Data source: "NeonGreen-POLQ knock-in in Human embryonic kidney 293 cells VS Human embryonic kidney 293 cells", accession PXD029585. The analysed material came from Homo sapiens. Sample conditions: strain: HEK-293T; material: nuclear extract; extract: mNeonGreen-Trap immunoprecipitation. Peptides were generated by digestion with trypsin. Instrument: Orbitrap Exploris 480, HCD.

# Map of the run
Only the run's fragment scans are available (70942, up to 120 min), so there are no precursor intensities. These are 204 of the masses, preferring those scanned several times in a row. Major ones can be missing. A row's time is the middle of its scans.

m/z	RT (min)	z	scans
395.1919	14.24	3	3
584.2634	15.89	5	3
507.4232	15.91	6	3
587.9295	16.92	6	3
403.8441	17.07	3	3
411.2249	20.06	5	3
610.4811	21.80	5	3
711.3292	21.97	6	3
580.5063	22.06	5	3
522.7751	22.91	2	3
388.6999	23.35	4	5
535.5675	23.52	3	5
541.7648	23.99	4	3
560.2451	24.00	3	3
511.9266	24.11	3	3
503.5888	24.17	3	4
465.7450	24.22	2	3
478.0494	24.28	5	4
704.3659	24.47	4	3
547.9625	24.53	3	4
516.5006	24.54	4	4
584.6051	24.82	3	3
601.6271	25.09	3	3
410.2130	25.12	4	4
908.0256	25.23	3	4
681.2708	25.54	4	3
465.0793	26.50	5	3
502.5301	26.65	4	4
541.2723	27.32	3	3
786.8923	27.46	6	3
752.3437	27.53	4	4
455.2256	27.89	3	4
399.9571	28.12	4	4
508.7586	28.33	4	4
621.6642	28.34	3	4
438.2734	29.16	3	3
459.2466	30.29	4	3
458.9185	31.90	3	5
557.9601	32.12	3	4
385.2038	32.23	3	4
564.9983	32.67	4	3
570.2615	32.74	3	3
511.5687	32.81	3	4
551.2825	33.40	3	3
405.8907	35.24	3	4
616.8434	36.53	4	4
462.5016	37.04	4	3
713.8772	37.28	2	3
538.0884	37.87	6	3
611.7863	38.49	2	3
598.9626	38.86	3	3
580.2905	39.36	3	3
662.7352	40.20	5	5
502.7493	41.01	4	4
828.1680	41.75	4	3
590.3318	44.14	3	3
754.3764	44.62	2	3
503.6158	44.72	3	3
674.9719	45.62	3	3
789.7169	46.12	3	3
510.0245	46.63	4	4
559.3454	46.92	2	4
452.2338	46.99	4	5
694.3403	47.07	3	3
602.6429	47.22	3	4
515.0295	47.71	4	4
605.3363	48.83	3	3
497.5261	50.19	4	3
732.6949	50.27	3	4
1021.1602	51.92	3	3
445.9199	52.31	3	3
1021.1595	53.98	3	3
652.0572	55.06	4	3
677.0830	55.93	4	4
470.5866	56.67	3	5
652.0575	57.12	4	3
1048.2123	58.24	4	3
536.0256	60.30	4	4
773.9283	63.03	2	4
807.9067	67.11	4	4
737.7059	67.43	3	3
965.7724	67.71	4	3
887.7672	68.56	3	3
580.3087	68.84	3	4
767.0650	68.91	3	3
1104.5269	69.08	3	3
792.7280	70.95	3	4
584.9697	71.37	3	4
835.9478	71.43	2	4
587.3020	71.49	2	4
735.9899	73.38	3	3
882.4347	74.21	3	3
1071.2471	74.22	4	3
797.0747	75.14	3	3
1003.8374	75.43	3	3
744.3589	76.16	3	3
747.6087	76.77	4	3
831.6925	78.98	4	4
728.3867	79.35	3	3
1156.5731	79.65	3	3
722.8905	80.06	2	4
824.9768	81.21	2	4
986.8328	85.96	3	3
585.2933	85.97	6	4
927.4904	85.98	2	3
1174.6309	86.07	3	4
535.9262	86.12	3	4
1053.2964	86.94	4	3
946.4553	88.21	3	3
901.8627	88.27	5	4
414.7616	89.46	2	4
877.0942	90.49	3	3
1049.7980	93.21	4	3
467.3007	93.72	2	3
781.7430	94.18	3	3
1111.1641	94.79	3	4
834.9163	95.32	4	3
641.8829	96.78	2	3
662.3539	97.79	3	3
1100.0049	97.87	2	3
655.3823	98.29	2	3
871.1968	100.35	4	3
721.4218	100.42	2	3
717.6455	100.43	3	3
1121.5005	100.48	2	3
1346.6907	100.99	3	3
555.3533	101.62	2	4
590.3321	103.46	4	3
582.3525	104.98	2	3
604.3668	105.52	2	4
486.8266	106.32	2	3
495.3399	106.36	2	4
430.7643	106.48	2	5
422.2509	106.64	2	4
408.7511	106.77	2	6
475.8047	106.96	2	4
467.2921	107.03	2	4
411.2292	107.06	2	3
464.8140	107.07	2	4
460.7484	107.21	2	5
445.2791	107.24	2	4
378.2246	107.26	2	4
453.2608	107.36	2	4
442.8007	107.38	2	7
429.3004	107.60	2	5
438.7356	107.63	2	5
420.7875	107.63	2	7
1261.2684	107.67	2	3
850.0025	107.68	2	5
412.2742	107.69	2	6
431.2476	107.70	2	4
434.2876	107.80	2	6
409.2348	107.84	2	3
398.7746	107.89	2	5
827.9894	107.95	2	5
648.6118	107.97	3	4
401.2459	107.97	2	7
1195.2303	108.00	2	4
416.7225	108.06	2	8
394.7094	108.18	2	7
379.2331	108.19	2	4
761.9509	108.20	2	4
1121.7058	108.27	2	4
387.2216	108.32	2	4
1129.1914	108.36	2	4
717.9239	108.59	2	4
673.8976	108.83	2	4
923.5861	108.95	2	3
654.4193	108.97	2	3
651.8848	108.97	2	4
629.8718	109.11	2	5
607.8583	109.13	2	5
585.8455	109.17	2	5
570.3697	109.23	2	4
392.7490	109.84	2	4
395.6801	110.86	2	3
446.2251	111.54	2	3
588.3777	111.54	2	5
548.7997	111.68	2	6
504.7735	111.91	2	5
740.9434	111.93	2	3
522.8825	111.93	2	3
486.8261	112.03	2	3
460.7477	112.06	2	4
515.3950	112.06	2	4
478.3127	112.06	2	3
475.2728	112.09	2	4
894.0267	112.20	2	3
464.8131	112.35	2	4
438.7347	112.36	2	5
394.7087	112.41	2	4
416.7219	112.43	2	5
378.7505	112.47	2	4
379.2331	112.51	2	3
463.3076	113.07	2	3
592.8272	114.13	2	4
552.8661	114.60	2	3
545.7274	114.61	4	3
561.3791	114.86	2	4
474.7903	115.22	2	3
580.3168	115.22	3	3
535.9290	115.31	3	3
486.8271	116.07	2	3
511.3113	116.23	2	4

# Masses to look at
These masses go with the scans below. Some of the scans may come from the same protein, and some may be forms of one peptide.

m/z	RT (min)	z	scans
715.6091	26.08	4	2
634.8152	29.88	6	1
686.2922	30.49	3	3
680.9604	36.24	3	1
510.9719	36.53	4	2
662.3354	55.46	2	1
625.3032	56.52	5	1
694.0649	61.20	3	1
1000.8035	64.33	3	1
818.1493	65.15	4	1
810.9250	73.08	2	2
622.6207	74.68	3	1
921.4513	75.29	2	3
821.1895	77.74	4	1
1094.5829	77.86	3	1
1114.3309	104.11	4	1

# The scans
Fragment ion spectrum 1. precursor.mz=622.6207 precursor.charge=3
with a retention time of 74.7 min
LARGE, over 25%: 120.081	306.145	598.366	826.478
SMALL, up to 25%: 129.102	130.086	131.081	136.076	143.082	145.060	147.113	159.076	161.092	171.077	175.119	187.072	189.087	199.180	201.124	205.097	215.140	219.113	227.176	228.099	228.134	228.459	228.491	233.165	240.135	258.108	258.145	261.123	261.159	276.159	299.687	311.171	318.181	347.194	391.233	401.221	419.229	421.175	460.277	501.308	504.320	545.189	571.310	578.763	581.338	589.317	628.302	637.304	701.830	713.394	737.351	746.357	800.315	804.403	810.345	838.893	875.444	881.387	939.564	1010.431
Candidates, best first: none found

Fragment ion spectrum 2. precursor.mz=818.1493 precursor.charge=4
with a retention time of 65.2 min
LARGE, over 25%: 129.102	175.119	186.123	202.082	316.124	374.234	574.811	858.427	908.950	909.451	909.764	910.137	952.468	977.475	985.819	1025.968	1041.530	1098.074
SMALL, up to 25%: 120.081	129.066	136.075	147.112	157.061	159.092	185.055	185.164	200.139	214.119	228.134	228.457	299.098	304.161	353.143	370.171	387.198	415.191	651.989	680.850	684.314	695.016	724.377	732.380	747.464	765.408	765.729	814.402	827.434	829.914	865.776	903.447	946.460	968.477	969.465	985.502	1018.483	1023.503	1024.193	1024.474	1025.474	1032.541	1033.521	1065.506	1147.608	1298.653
Candidates, best first:
1. SNNVEMDWVLKHTGPNSPDTANDGFVRLR (prob. 0.99)
Protein: Heterogeneous nuclear ribonucleoprotein H (HNRNPH1, P31943)
Fragment matches:
| m/z | ion |
|---|---|
| 120.081 | Imm-F |
| 159.092 | Imm-W |
| 175.119 | y1+ |
| 185.055 | b2-NH3+ |
| 186.123 | NV-CO internal |
| 202.082 | b2+ |
| 214.119 | NV internal |
| 299.098 | b3-NH3+ |
| 316.124 | b3+ |
| 370.171 | TGPN internal |
| 374.234 | y6++ |
| 387.198 | a4+ |
| 415.191 | b4+ |
| 574.811 | y10++ |
| 651.989 | y18+++ |
| 680.850 | y12++ |
| 724.377 | y13++ |
| 732.380 | y20+++ |
| 747.464 | y6+ |
| 765.408 | y21+++ |
| 827.434 | y22+++ |
| 829.914 | y15++ |
| 858.427 | y16++ |
| 865.776 | y23+++ |
| 908.950 | y17++ |
| 909.451 | y24+++ |
| 952.468 | y25+++ |
| 968.477 | y18-H2O++ |
| 977.475 | y18++ |
| 985.502 | y26+++ |
| 1023.503 | y27+++ |
| 1041.530 | y19++ |
| 1098.074 | y20++ |
| 1147.608 | y21++ |

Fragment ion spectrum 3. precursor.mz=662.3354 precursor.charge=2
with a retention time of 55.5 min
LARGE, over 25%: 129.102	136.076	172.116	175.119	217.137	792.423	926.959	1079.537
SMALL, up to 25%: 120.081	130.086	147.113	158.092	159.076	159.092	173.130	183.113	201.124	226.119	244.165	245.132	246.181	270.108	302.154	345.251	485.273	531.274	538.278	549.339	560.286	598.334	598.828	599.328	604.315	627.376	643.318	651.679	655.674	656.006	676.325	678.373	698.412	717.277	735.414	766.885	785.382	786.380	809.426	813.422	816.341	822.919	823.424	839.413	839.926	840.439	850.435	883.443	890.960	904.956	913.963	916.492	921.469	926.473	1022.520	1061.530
Candidates, best first:
1. MLGTEGGEGFVVK (prob. 0.99)
Protein: Heterogeneous nuclear ribonucleoprotein H (HNRNPH1, P31943)
Fragment matches:
| m/z | ion |
|---|---|
| 120.081 | Imm-F |
| 129.102 | y1-H2O+ |
| 130.086 | y1-NH3+ |
| 147.113 | y1+ |
| 217.137 | a2+ |
| 245.132 | b2+ |
| 246.181 | y2+ |
| 302.154 | b3+ |
| 345.251 | y3+ |
| 531.274 | y11-H2O++ |
| 549.339 | y5+ |
| 678.373 | y6+ |
| 735.414 | y7+ |
| 792.423 | y8+ |
| 921.469 | y9+ |
| 1022.520 | y10+ |
| 1061.530 | y11-H2O+ |
| 1079.537 | y11+ |

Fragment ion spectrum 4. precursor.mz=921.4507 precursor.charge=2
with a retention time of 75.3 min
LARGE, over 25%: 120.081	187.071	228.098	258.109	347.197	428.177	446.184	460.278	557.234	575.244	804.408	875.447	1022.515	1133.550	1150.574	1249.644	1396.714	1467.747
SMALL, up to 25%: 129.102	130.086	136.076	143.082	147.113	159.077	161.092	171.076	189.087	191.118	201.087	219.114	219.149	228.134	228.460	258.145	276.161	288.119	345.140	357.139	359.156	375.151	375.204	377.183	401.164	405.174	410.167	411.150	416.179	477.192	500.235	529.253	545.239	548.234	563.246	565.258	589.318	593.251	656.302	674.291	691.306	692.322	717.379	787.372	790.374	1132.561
Candidates, best first:
1. STGEAFVQFASQEIAEK (prob. 0.99)
Protein: Heterogeneous nuclear ribonucleoprotein H (HNRNPH1, P31943) (or a close relative)
Fragment matches:
| m/z | ion |
|---|---|
| 120.081 | Imm-F |
| 129.102 | y1-H2O+ |
| 130.086 | y1-NH3+ |
| 147.113 | y1+ |
| 159.077 | TG internal |
| 161.092 | a2+ |
| 171.076 | b2-H2O+ |
| 187.071 | GE internal |
| 189.087 | b2+ |
| 191.118 | AF-CO internal |
| 201.087 | EA internal |
| 219.114 | AF internal |
| 228.098 | b3-H2O+ |
| 228.134 | VQ internal |
| 258.109 | QE internal |
| 258.145 | y2-H2O+ |
| 288.119 | TGE internal |
| 345.140 | SQE internal |
| 347.197 | y3+ |
| 357.139 | b4-H2O+ |
| 359.156 | TGEA internal |
| 375.151 | b4+ |
| 375.204 | FVQ internal |
| 405.174 | GEAF internal |
| 416.179 | ASQE internal |
| 428.177 | b5-H2O+ |
| 446.184 | b5+ |
| 460.278 | y4+ |
| 565.258 | a6+ |
| 575.244 | b6-H2O+ |
| 589.318 | y5+ |
| 593.251 | b6+ |
| 692.322 | b7+ |
| 717.379 | y6+ |
| 804.408 | y7+ |
| 875.447 | y8+ |
| 1022.515 | y9+ |
| 1132.561 | y10-H2O+ |
| 1133.550 | y10-NH3+ |
| 1150.574 | y10+ |
| 1249.644 | y11+ |
| 1396.714 | y12+ |
| 1467.747 | y13+ |

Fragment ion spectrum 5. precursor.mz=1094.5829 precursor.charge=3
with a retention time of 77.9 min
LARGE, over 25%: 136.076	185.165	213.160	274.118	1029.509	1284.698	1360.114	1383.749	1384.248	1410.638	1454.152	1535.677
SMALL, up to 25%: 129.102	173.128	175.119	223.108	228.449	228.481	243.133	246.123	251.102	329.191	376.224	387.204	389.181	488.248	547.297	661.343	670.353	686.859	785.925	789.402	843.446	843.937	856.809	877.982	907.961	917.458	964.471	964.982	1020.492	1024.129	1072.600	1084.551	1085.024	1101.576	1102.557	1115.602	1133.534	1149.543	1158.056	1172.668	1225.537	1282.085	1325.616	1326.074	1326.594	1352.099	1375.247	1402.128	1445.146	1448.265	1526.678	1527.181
Candidates, best first:
1. SWLEPTPGALSFAGLPSSRPYGIKPEPLSAR (prob. 0.90)
Protein: Homeobox protein Hox-A9 (HOXA9, P31269)
Fragment matches:
| m/z | ion |
|---|---|
| 136.076 | Imm-Y |
| 175.119 | y1+ |
| 246.123 | a2+ |
| 274.118 | b2+ |
| 387.204 | b3+ |
| 877.982 | y16++ |
| 1115.602 | y21++ |
| 1284.698 | y25++ |
| 1375.247 | y27-NH3++ |
| 1383.749 | y27++ |
| 1384.248 | y27++ M+1 |
| 1448.265 | y28++ |

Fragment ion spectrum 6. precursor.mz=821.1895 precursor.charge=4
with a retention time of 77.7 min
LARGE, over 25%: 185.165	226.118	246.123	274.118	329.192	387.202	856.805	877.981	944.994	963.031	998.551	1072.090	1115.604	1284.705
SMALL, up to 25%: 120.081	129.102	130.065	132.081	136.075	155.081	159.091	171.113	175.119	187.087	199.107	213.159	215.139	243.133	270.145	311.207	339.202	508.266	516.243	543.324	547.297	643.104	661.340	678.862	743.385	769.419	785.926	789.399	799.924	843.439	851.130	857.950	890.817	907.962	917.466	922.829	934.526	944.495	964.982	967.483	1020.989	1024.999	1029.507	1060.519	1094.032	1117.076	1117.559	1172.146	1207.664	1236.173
Same neutral mass as scan 5, in a different charge state and at about the same time. The peaks in common include scan 5's b2+, b3+, y1+, y16++, y21++ and y25++.
Candidates, best first:
1. SWLEPTPGALSFAGLPSSRPYGIKPEPLSAR (prob. 0.99)
Protein: Homeobox protein Hox-A9 (HOXA9, P31269)
Fragment matches:
| m/z | ion |
|---|---|
| 120.081 | Imm-F |
| 136.075 | Imm-Y |
| 155.081 | PG internal |
| 159.091 | Imm-W |
| 171.113 | GL internal |
| 175.119 | y1+ |
| 199.107 | PT internal |
| 215.139 | LE-CO internal |
| 226.118 | PGA internal |
| 243.133 | LE internal |
| 246.123 | a2+ |
| 274.118 | b2+ |
| 339.202 | PGAL internal |
| 387.202 | b3+ |
| 516.243 | b4+ |
| 543.324 | y5+ |
| 769.419 | y7+ |
| 856.805 | y25+++ |
| 877.981 | y16++ |
| 922.829 | y27+++ |
| 934.526 | y17++ |
| 963.031 | y18++ |
| 998.551 | y19++ |
| 1072.090 | y20++ |
| 1115.604 | y21++ |
| 1172.146 | y22++ |
| 1207.664 | y23++ |
| 1236.173 | y24++ |
| 1284.705 | y25++ |

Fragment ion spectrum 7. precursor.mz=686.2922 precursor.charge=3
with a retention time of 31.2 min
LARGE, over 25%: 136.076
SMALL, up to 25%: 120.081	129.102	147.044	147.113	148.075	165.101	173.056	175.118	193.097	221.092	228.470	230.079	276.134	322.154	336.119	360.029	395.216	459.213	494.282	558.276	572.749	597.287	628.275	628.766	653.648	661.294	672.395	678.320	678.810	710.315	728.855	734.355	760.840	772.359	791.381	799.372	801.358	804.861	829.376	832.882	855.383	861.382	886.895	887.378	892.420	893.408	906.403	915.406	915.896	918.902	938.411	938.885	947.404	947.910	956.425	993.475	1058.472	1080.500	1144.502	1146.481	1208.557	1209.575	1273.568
Candidates, best first:
1. YGDGGSTFQSTTGHCVHM[+15.9949]R (prob. 0.99)
Protein: Heterogeneous nuclear ribonucleoprotein H (HNRNPH1, P31943)
Fragment matches:
| m/z | ion |
|---|---|
| 120.081 | Imm-F |
| 136.076 | Imm-Y |
| 173.056 | GD internal |
| 175.118 | y1+ |
| 193.097 | a2+ |
| 221.092 | b2+ |
| 230.079 | GDG internal |
| 276.134 | FQ internal |
| 322.154 | y2+ |
| 336.119 | b3+ |
| 395.216 | y3-CH4SO+ |
| 459.213 | y3+ |
| 494.282 | y4-CH4SO+ |
| 558.276 | y4+ |
| 572.749 | y10++ |
| 628.275 | y11-NH3++ |
| 661.294 | y5+ |
| 678.320 | y12-CH4SO++ |
| 710.315 | y12++ |
| 734.355 | y6-CH4SO+ |
| 760.840 | y13++ |
| 829.376 | y16-CH4SO++ |
| 832.882 | y15++ |
| 855.383 | y7+ |
| 861.382 | y16++ |
| 886.895 | y17-CH4SO++ |
| 892.420 | y8-CH4SO+ |
| 915.406 | y18-CH4SO++ |
| 918.902 | y17++ |
| 938.411 | y8-H2O+ |
| 938.885 | y18-NH3++ |
| 947.404 | y18++ |
| 947.910 | y18++ M+1 |
| 956.425 | y8+ |
| 993.475 | y9-CH4SO+ |
| 1080.500 | y10-CH4SO+ |
| 1144.502 | y10+ |
| 1208.557 | y11-CH4SO+ |

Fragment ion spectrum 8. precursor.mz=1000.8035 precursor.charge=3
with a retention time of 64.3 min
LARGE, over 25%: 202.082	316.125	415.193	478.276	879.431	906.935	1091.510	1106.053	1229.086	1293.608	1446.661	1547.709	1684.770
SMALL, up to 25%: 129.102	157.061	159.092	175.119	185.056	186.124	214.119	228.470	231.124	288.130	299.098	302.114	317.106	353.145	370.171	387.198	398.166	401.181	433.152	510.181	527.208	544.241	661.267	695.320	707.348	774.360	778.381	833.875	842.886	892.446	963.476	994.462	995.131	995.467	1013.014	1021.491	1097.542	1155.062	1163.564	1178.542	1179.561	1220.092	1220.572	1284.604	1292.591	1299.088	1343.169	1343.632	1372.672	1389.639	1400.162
Against scan 2, this peptide measures about 269.18 Da lighter. Shared peaks include that scan's b2+, b3+, b4+ and y1+. Shifted by that mass, divided by the ion's charge: scan 2's y6+ to 478.276 (y4+ here), y15++ to 695.320 (y13++ here), y17++ to 774.360 (y15++ here), y18++ to 842.886 (y16++ here), y19++ to 906.935 (y17++ here).
Candidates, best first:
1. SNNVEMDWVLKHTGPNSPDTANDGFVR (prob. 0.99)
Protein: Heterogeneous nuclear ribonucleoprotein H (HNRNPH1, P31943)
Fragment matches:
| m/z | ion |
|---|---|
| 159.092 | Imm-W |
| 175.119 | y1+ |
| 185.056 | b2-NH3+ |
| 186.124 | NV-CO internal |
| 202.082 | b2+ |
| 214.119 | NV internal |
| 288.130 | a3+ |
| 299.098 | b3-NH3+ |
| 302.114 | DW internal |
| 316.125 | b3+ |
| 370.171 | TGPN internal |
| 387.198 | a4+ |
| 398.166 | b4-NH3+ |
| 401.181 | DWV internal |
| 415.193 | b4+ |
| 433.152 | MDW internal |
| 478.276 | y4+ |
| 527.208 | b5-NH3+ |
| 544.241 | b5+ |
| 695.320 | y13++ |
| 707.348 | y6+ |
| 774.360 | y15++ |
| 778.381 | y7+ |
| 833.875 | y16-H2O++ |
| 842.886 | y16++ |
| 879.431 | y8+ |
| 906.935 | y17++ |
| 963.476 | y18++ |
| 994.462 | y9+ |
| 995.131 | parent-NH3+++ |
| 995.467 | b18-NH3++ |
| 1013.014 | y19++ |
| 1091.510 | y10+ |
| 1097.542 | y20-NH3++ |
| 1106.053 | y20++ |
| 1155.062 | y21-NH3++ |
| 1163.564 | y21++ |
| 1178.542 | y11+ |
| 1220.572 | y22-NH3++ |
| 1229.086 | y22++ |
| 1284.604 | y23-H2O++ |
| 1292.591 | y12+ |
| 1293.608 | y23++ |
| 1389.639 | y13+ |
| 1400.162 | y25++ |
| 1446.661 | y14+ |
| 1547.709 | y15+ |
| 1684.770 | y16+ |

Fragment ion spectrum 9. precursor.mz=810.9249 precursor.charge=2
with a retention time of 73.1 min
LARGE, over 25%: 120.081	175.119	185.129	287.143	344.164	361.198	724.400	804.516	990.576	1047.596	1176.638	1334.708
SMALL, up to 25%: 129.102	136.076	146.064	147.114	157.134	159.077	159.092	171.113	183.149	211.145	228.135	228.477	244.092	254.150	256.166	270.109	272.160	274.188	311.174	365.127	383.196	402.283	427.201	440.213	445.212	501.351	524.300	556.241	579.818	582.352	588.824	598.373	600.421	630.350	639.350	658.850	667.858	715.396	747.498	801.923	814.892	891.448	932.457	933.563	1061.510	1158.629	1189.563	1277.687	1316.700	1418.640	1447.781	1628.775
Candidates, best first:
1. [+42.0106]-MLGTEGGEGFVVKVR (prob. 0.99)
Protein: Heterogeneous nuclear ribonucleoprotein H (HNRNPH1, P31943)
Fragment matches:
| m/z | ion |
|---|---|
| 120.081 | Imm-F |
| 146.064 | a1+ |
| 159.077 | GT internal |
| 171.113 | LG internal |
| 175.119 | y1+ |
| 244.092 | EGG internal |
| 254.150 | LGT-H2O internal |
| 272.160 | LGT internal |
| 274.188 | y2+ |
| 287.143 | b2+ |
| 344.164 | b3+ |
| 402.283 | y3+ |
| 427.201 | b4-H2O+ |
| 445.212 | b4+ |
| 501.351 | y4+ |
| 524.300 | y10++ |
| 556.241 | b5-H2O+ |
| 579.818 | y11-H2O++ |
| 588.824 | y11++ |
| 600.421 | y5+ |
| 639.350 | y12++ |
| 658.850 | y13-H2O++ |
| 667.858 | y13++ |
| 715.396 | y14-H2O++ |
| 724.400 | y14++ |
| 801.923 | parent-H2O++ |
| 804.516 | y7+ |
| 990.576 | y9+ |
| 1047.596 | y10+ |
| 1158.629 | y11-H2O+ |
| 1176.638 | y11+ |
| 1277.687 | y12+ |
| 1316.700 | y13-H2O+ |
| 1334.708 | y13+ |
| 1447.781 | y14+ |
Apparently also in the isolation window: ALALNCFAPINDQEGAEAKDWR/3 at m/z 811.39, with b2+ 185.129, b3+ 256.166, y2+ 361.198, y8+ 932.457, y9+ 1061.510, y10+ 1189.563, y12+ 1418.640, b16+ 1628.775

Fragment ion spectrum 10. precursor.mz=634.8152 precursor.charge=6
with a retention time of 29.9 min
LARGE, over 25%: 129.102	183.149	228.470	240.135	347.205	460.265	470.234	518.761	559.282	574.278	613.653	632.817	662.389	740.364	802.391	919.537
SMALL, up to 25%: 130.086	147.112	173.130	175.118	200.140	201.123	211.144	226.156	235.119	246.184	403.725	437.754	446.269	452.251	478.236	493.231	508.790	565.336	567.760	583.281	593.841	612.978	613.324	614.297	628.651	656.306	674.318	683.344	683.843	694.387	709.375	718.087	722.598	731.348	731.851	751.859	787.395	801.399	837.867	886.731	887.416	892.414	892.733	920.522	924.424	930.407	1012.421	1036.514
Candidates, best first:
1. KEPKPEPLPLGSQQEHEQSGQNTVEPHKDPDATR (prob. 0.99)
Protein: Zinc finger protein 592 (ZNF592, Q92610)
Fragment matches:
| m/z | ion |
|---|---|
| 173.130 | TV-CO internal |
| 175.118 | y1+ |
| 183.149 | PL-CO internal |
| 201.123 | TV internal |
| 211.144 | PL internal |
| 226.156 | PK internal |
| 235.119 | PH internal |
| 240.135 | b2-H2O+ |
| 347.205 | y3+ |
| 403.725 | b7++ |
| 452.251 | EPKP internal |
| 460.265 | b8++ |
| 470.234 | y8++ |
| 478.236 | PHKD internal |
| 508.790 | b9++ |
| 518.761 | y9++ |
| 559.282 | y5+ |
| 565.336 | b10++ |
| 574.278 | y10-H2O++ |
| 583.281 | y10++ |
| 593.841 | b11++ |
| 632.817 | y11++ |
| 656.306 | y6-H2O+ |
| 662.389 | PKPEPL internal |
| 674.318 | y6+ |
| 683.344 | y12++ |
| 683.843 | y12++ M+1 |
| 709.375 | b6+ |
| 731.348 | y13-H2O++ |
| 731.851 | y13-NH3++ |
| 740.364 | y13++ |
| 802.391 | y7+ |
| 892.414 | y24+++ |
| 919.537 | b8+ |
| 1036.514 | y9+ |

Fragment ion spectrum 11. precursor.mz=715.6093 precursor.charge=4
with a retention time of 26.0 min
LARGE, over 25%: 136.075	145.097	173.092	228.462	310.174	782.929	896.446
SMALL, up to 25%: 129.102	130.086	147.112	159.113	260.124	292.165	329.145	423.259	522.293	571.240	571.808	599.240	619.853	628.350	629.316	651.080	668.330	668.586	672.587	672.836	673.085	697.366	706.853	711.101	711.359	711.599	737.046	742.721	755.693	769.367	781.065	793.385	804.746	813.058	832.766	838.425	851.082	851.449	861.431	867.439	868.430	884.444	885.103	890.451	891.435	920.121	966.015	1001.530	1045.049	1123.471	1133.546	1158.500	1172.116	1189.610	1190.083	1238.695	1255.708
Candidates, best first:
1. TASSTADHSATQHPTQPHRPSQLIYK (prob. 0.99)
Protein: Zinc finger protein 592 (ZNF592, Q92610)
Fragment matches:
| m/z | ion |
|---|---|
| 129.102 | y1-H2O+ |
| 130.086 | y1-NH3+ |
| 136.075 | Imm-Y |
| 145.097 | a2+ |
| 147.112 | y1+ |
| 173.092 | b2+ |
| 260.124 | b3+ |
| 292.165 | y2-H2O+ |
| 310.174 | y2+ |
| 329.145 | b4-H2O+ |
| 423.259 | y3+ |
| 522.293 | y13+++ |
| 571.240 | b12-NH3++ |
| 619.853 | y10++ |
| 672.587 | y24++++ |
| 672.836 | y24++++ M+1 |
| 673.085 | y24++++ M+2 |
| 711.101 | parent-H2O++++ |
| 711.359 | parent-NH3++++ |
| 742.721 | y19+++ |
| 781.065 | y20+++ |
| 782.929 | y13++ |
| 804.746 | y21+++ |
| 813.058 | b23+++ |
| 838.425 | y22+++ |
| 867.439 | y23+++ |
| 896.446 | y24+++ |
| 920.121 | y25+++ |
| 966.015 | y16++ |
| 1001.530 | y17++ |
| 1045.049 | y18++ |
| 1158.500 | b12+ |
| 1238.695 | y10+ |

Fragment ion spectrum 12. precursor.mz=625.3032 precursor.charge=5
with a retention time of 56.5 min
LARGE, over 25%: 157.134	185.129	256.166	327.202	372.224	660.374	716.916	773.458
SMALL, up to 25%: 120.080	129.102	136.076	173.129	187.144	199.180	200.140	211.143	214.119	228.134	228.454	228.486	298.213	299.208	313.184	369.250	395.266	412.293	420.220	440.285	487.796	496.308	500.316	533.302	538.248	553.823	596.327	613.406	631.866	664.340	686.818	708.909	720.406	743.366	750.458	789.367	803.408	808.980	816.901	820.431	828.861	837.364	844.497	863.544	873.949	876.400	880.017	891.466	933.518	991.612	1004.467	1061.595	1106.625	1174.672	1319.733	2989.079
Candidates, best first:
1. DKANMQHRYVELFLNSTAGASGGAYEHR (prob. 0.90)
Protein: Heterogeneous nuclear ribonucleoprotein H (HNRNPH1, P31943)
Fragment matches:
| m/z | ion |
|---|---|
| 120.080 | Imm-F |
| 136.076 | Imm-Y |
| 538.248 | y11++ |
| 686.818 | b11++ |
| 743.366 | b12++ |
| 789.367 | y7+ |
| 816.901 | b13++ |
| 876.400 | y8+ |
| 1004.467 | y10+ |
Apparently also in the isolation window: LAAAILGGVDQIHIKPGAK/3 at m/z 624.71, with b2+ 185.129, b3+ 256.166, b4+ 327.202, y4+ 372.224, b5+ 440.285, y5+ 500.316, y6+ 613.406, y7+ 750.458, y8+ 863.544, y10+ 1106.625

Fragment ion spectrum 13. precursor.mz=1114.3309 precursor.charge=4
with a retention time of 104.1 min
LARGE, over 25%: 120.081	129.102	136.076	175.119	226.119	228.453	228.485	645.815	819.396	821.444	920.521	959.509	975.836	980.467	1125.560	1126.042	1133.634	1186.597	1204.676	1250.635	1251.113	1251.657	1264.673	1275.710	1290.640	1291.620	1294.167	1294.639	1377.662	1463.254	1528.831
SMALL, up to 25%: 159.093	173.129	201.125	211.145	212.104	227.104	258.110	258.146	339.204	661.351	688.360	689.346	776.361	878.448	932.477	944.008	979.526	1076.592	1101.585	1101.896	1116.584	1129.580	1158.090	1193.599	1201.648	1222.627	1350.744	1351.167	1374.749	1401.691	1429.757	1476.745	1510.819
Candidates, best first: no confident match

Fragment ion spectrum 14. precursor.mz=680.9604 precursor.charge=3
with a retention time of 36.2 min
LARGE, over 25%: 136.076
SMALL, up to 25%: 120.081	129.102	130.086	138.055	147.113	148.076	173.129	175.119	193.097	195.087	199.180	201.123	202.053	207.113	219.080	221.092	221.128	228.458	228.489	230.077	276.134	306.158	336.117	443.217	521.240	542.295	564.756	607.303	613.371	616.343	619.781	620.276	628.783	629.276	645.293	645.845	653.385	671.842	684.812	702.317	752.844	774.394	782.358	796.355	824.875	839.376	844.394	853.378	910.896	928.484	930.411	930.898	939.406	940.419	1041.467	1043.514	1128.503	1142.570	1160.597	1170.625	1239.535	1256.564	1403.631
Against scan 7, this peptide measures about 16.00 Da lighter. Recurring here: scan 7's b2+, b3+ and y1+. Moved by the same mass: scan 7's y2+ to 306.158, y3+ to 443.217, y5+ to 645.293, y7+ to 839.376, y8+ to 940.419.
Candidates, best first:
1. YGDGGSTFQSTTGHCVHMR (prob. 0.99)
Protein: Heterogeneous nuclear ribonucleoprotein H (HNRNPH1, P31943)
Fragment matches:
| m/z | ion |
|---|---|
| 120.081 | Imm-F |
| 136.076 | Imm-Y |
| 175.119 | y1+ |
| 193.097 | a2+ |
| 195.087 | GH internal |
| 221.092 | b2+ |
| 230.077 | GDG internal |
| 276.134 | FQ internal |
| 306.158 | y2+ |
| 336.117 | b3+ |
| 443.217 | y3+ |
| 521.240 | y9++ |
| 542.295 | y4+ |
| 564.756 | y10++ |
| 619.781 | y11-H2O++ |
| 620.276 | y11-NH3++ |
| 628.783 | y11++ |
| 645.293 | y5+ |
| 702.317 | y12++ |
| 752.844 | y13++ |
| 782.358 | y6+ |
| 796.355 | y14++ |
| 824.875 | y15++ |
| 839.376 | y7+ |
| 853.378 | y16++ |
| 910.896 | y17++ |
| 930.411 | y18-H2O++ |
| 930.898 | y18-NH3++ |
| 939.406 | y18++ |
| 940.419 | y8+ |
| 1041.467 | y9+ |
| 1128.503 | y10+ |
| 1239.535 | y11-NH3+ |
| 1256.564 | y11+ |
| 1403.631 | y12+ |

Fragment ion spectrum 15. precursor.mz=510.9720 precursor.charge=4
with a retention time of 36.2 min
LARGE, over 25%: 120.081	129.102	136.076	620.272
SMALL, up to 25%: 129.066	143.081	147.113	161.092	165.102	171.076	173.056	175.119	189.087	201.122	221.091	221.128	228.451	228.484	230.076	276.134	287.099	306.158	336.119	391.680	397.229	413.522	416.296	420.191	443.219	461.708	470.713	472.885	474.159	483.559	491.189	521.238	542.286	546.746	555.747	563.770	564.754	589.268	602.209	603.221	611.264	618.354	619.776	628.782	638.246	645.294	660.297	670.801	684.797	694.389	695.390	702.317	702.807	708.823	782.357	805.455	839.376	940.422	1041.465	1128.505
Same neutral mass as scan 14, in a different charge state and at about the same time. Recurring here: that scan's y7+, y8+, y9+, y9++, y10+, y10++, y11++ and y12++.
Candidates, best first:
1. YGDGGSTFQSTTGHCVHMR (prob. 0.99)
Protein: Heterogeneous nuclear ribonucleoprotein H (HNRNPH1, P31943)
Fragment matches:
| m/z | ion |
|---|---|
| 120.081 | Imm-F |
| 136.076 | Imm-Y |
| 161.092 | ST-CO internal |
| 171.076 | ST-H2O internal |
| 173.056 | GD internal |
| 175.119 | y1+ |
| 189.087 | ST internal |
| 221.091 | b2+ |
| 230.076 | GDG internal |
| 276.134 | FQ internal |
| 287.099 | GDGG internal |
| 306.158 | y2+ |
| 336.119 | b3+ |
| 391.680 | y6++ |
| 420.191 | y7++ |
| 443.219 | y3+ |
| 461.708 | y8-H2O++ |
| 470.713 | y8++ |
| 521.238 | y9++ |
| 542.286 | y4+ |
| 555.747 | y10-H2O++ |
| 564.754 | y10++ |
| 619.776 | y11-H2O++ |
| 620.272 | y11-NH3++ |
| 628.782 | y11++ |
| 638.246 | b7+ |
| 645.294 | y5+ |
| 702.317 | y12++ |
| 782.357 | y6+ |
| 839.376 | y7+ |
| 940.422 | y8+ |
| 1041.465 | y9+ |
| 1128.505 | y10+ |

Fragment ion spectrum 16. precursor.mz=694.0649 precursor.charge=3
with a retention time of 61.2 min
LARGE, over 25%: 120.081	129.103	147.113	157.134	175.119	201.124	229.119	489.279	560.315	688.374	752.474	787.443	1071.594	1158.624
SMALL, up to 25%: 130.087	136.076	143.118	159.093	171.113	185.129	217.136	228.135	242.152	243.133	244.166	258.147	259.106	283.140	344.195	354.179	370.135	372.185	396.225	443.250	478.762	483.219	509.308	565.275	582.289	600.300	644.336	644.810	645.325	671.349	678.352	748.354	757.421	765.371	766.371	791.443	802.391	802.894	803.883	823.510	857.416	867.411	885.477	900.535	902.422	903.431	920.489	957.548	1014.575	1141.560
Candidates, best first:
1. KQQSTALQASTLAPANLLPK (prob. 0.90)
Protein: Zinc finger protein 592 (ZNF592, Q92610)
Fragment matches:
| m/z | ion |
|---|---|
| 120.081 | b2-H2O++ |
| 129.103 | y1-H2O+ |
| 130.087 | y1-NH3+ |
| 147.113 | y1+ |
| 244.166 | y2+ |
| 478.762 | b9++ |
| 644.336 | b6+ |
| 752.474 | y7+ |
| 757.421 | b7+ |
| 823.510 | y8+ |
| 885.477 | b8+ |

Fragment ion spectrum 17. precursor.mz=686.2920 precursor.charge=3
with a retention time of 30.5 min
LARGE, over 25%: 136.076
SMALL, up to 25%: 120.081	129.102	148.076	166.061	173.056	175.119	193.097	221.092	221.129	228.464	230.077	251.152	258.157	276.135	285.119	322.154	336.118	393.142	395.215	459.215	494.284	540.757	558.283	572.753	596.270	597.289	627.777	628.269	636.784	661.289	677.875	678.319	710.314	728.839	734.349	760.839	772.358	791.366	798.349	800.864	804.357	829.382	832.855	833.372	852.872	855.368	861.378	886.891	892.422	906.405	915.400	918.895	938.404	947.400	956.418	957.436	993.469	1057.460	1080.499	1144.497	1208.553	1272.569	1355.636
The same precursor as scan 7. Shared peaks include that scan's y8+, y10+, y10++, y12++, y13++, y16++, y17++ and y18++.
Candidates, best first:
1. YGDGGSTFQSTTGHCVHM[+15.9949]R (prob. 0.99)
Protein: Heterogeneous nuclear ribonucleoprotein H (HNRNPH1, P31943)
Fragment matches:
| m/z | ion |
|---|---|
| 120.081 | Imm-F |
| 136.076 | Imm-Y |
| 173.056 | GD internal |
| 175.119 | y1+ |
| 193.097 | a2+ |
| 221.092 | b2+ |
| 230.077 | GDG internal |
| 258.157 | y2-CH4SO+ |
| 276.135 | FQ internal |
| 322.154 | y2+ |
| 336.118 | b3+ |
| 393.142 | b4+ |
| 395.215 | y3-CH4SO+ |
| 459.215 | y3+ |
| 494.284 | y4-CH4SO+ |
| 540.757 | y10-CH4SO++ |
| 558.283 | y4+ |
| 572.753 | y10++ |
| 597.289 | y5-CH4SO+ |
| 627.777 | y11-H2O++ |
| 628.269 | y11-NH3++ |
| 636.784 | y11++ |
| 661.289 | y5+ |
| 678.319 | y12-CH4SO++ |
| 710.314 | y12++ |
| 728.839 | y13-CH4SO++ |
| 734.349 | y6-CH4SO+ |
| 760.839 | y13++ |
| 772.358 | y14-CH4SO++ |
| 798.349 | y6+ |
| 800.864 | y15-CH4SO++ |
| 804.357 | y14++ |
| 829.382 | y16-CH4SO++ |
| 832.855 | y15++ |
| 852.872 | y16-NH3++ |
| 855.368 | y7+ |
| 861.378 | y16++ |
| 886.891 | y17-CH4SO++ |
| 892.422 | y8-CH4SO+ |
| 915.400 | y18-CH4SO++ |
| 918.895 | y17++ |
| 938.404 | y8-H2O+ |
| 947.400 | y18++ |
| 956.418 | y8+ |
| 993.469 | y9-CH4SO+ |
| 1057.460 | y9+ |
| 1080.499 | y10-CH4SO+ |
| 1144.497 | y10+ |
| 1208.553 | y11-CH4SO+ |
| 1272.569 | y11+ |

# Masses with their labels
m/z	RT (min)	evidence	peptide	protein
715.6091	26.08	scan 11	TASSTADHSATQHPTQPHRPSQLIYK	ZNF592
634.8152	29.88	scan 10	KEPKPEPLPLGSQQEHEQSGQNTVEPHKDPDATR	ZNF592
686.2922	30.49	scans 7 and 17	YGDGGSTFQSTTGHCVHM[+15.9949]R	HNRNPH1
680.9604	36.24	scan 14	YGDGGSTFQSTTGHCVHMR	HNRNPH1
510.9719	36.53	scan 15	YGDGGSTFQSTTGHCVHMR	HNRNPH1
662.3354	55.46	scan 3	MLGTEGGEGFVVK	HNRNPH1
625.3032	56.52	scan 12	DKANMQHRYVELFLNSTAGASGGAYEHR	HNRNPH1
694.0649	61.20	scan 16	KQQSTALQASTLAPANLLPK	ZNF592
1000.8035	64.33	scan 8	SNNVEMDWVLKHTGPNSPDTANDGFVR	HNRNPH1
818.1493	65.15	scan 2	SNNVEMDWVLKHTGPNSPDTANDGFVRLR	HNRNPH1
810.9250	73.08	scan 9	[+42.0106]-MLGTEGGEGFVVKVR	HNRNPH1
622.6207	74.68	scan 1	unknown	-
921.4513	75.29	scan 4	STGEAFVQFASQEIAEK	HNRNPH1 (or a close relative)
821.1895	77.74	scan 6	SWLEPTPGALSFAGLPSSRPYGIKPEPLSAR	HOXA9
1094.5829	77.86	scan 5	SWLEPTPGALSFAGLPSSRPYGIKPEPLSAR	HOXA9
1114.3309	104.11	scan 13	unknown	-

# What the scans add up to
- Scans 2, 3, 4, 7, 8, 9, 12, 14, 15 and 17: 7 peptides of Heterogeneous nuclear ribonucleoprotein H (HNRNPH1, P31943). These scans cover residues 2-16, 88-116, 151-167, 276-294 and 348-375 of its 449 residues. 1 of the peptides could also come from a close relative.
- Scans 10, 11 and 16: 3 peptides of Zinc finger protein 592 (ZNF592, Q92610). These scans cover residues 203-236, 482-501 and 838-863 of its 1267 residues.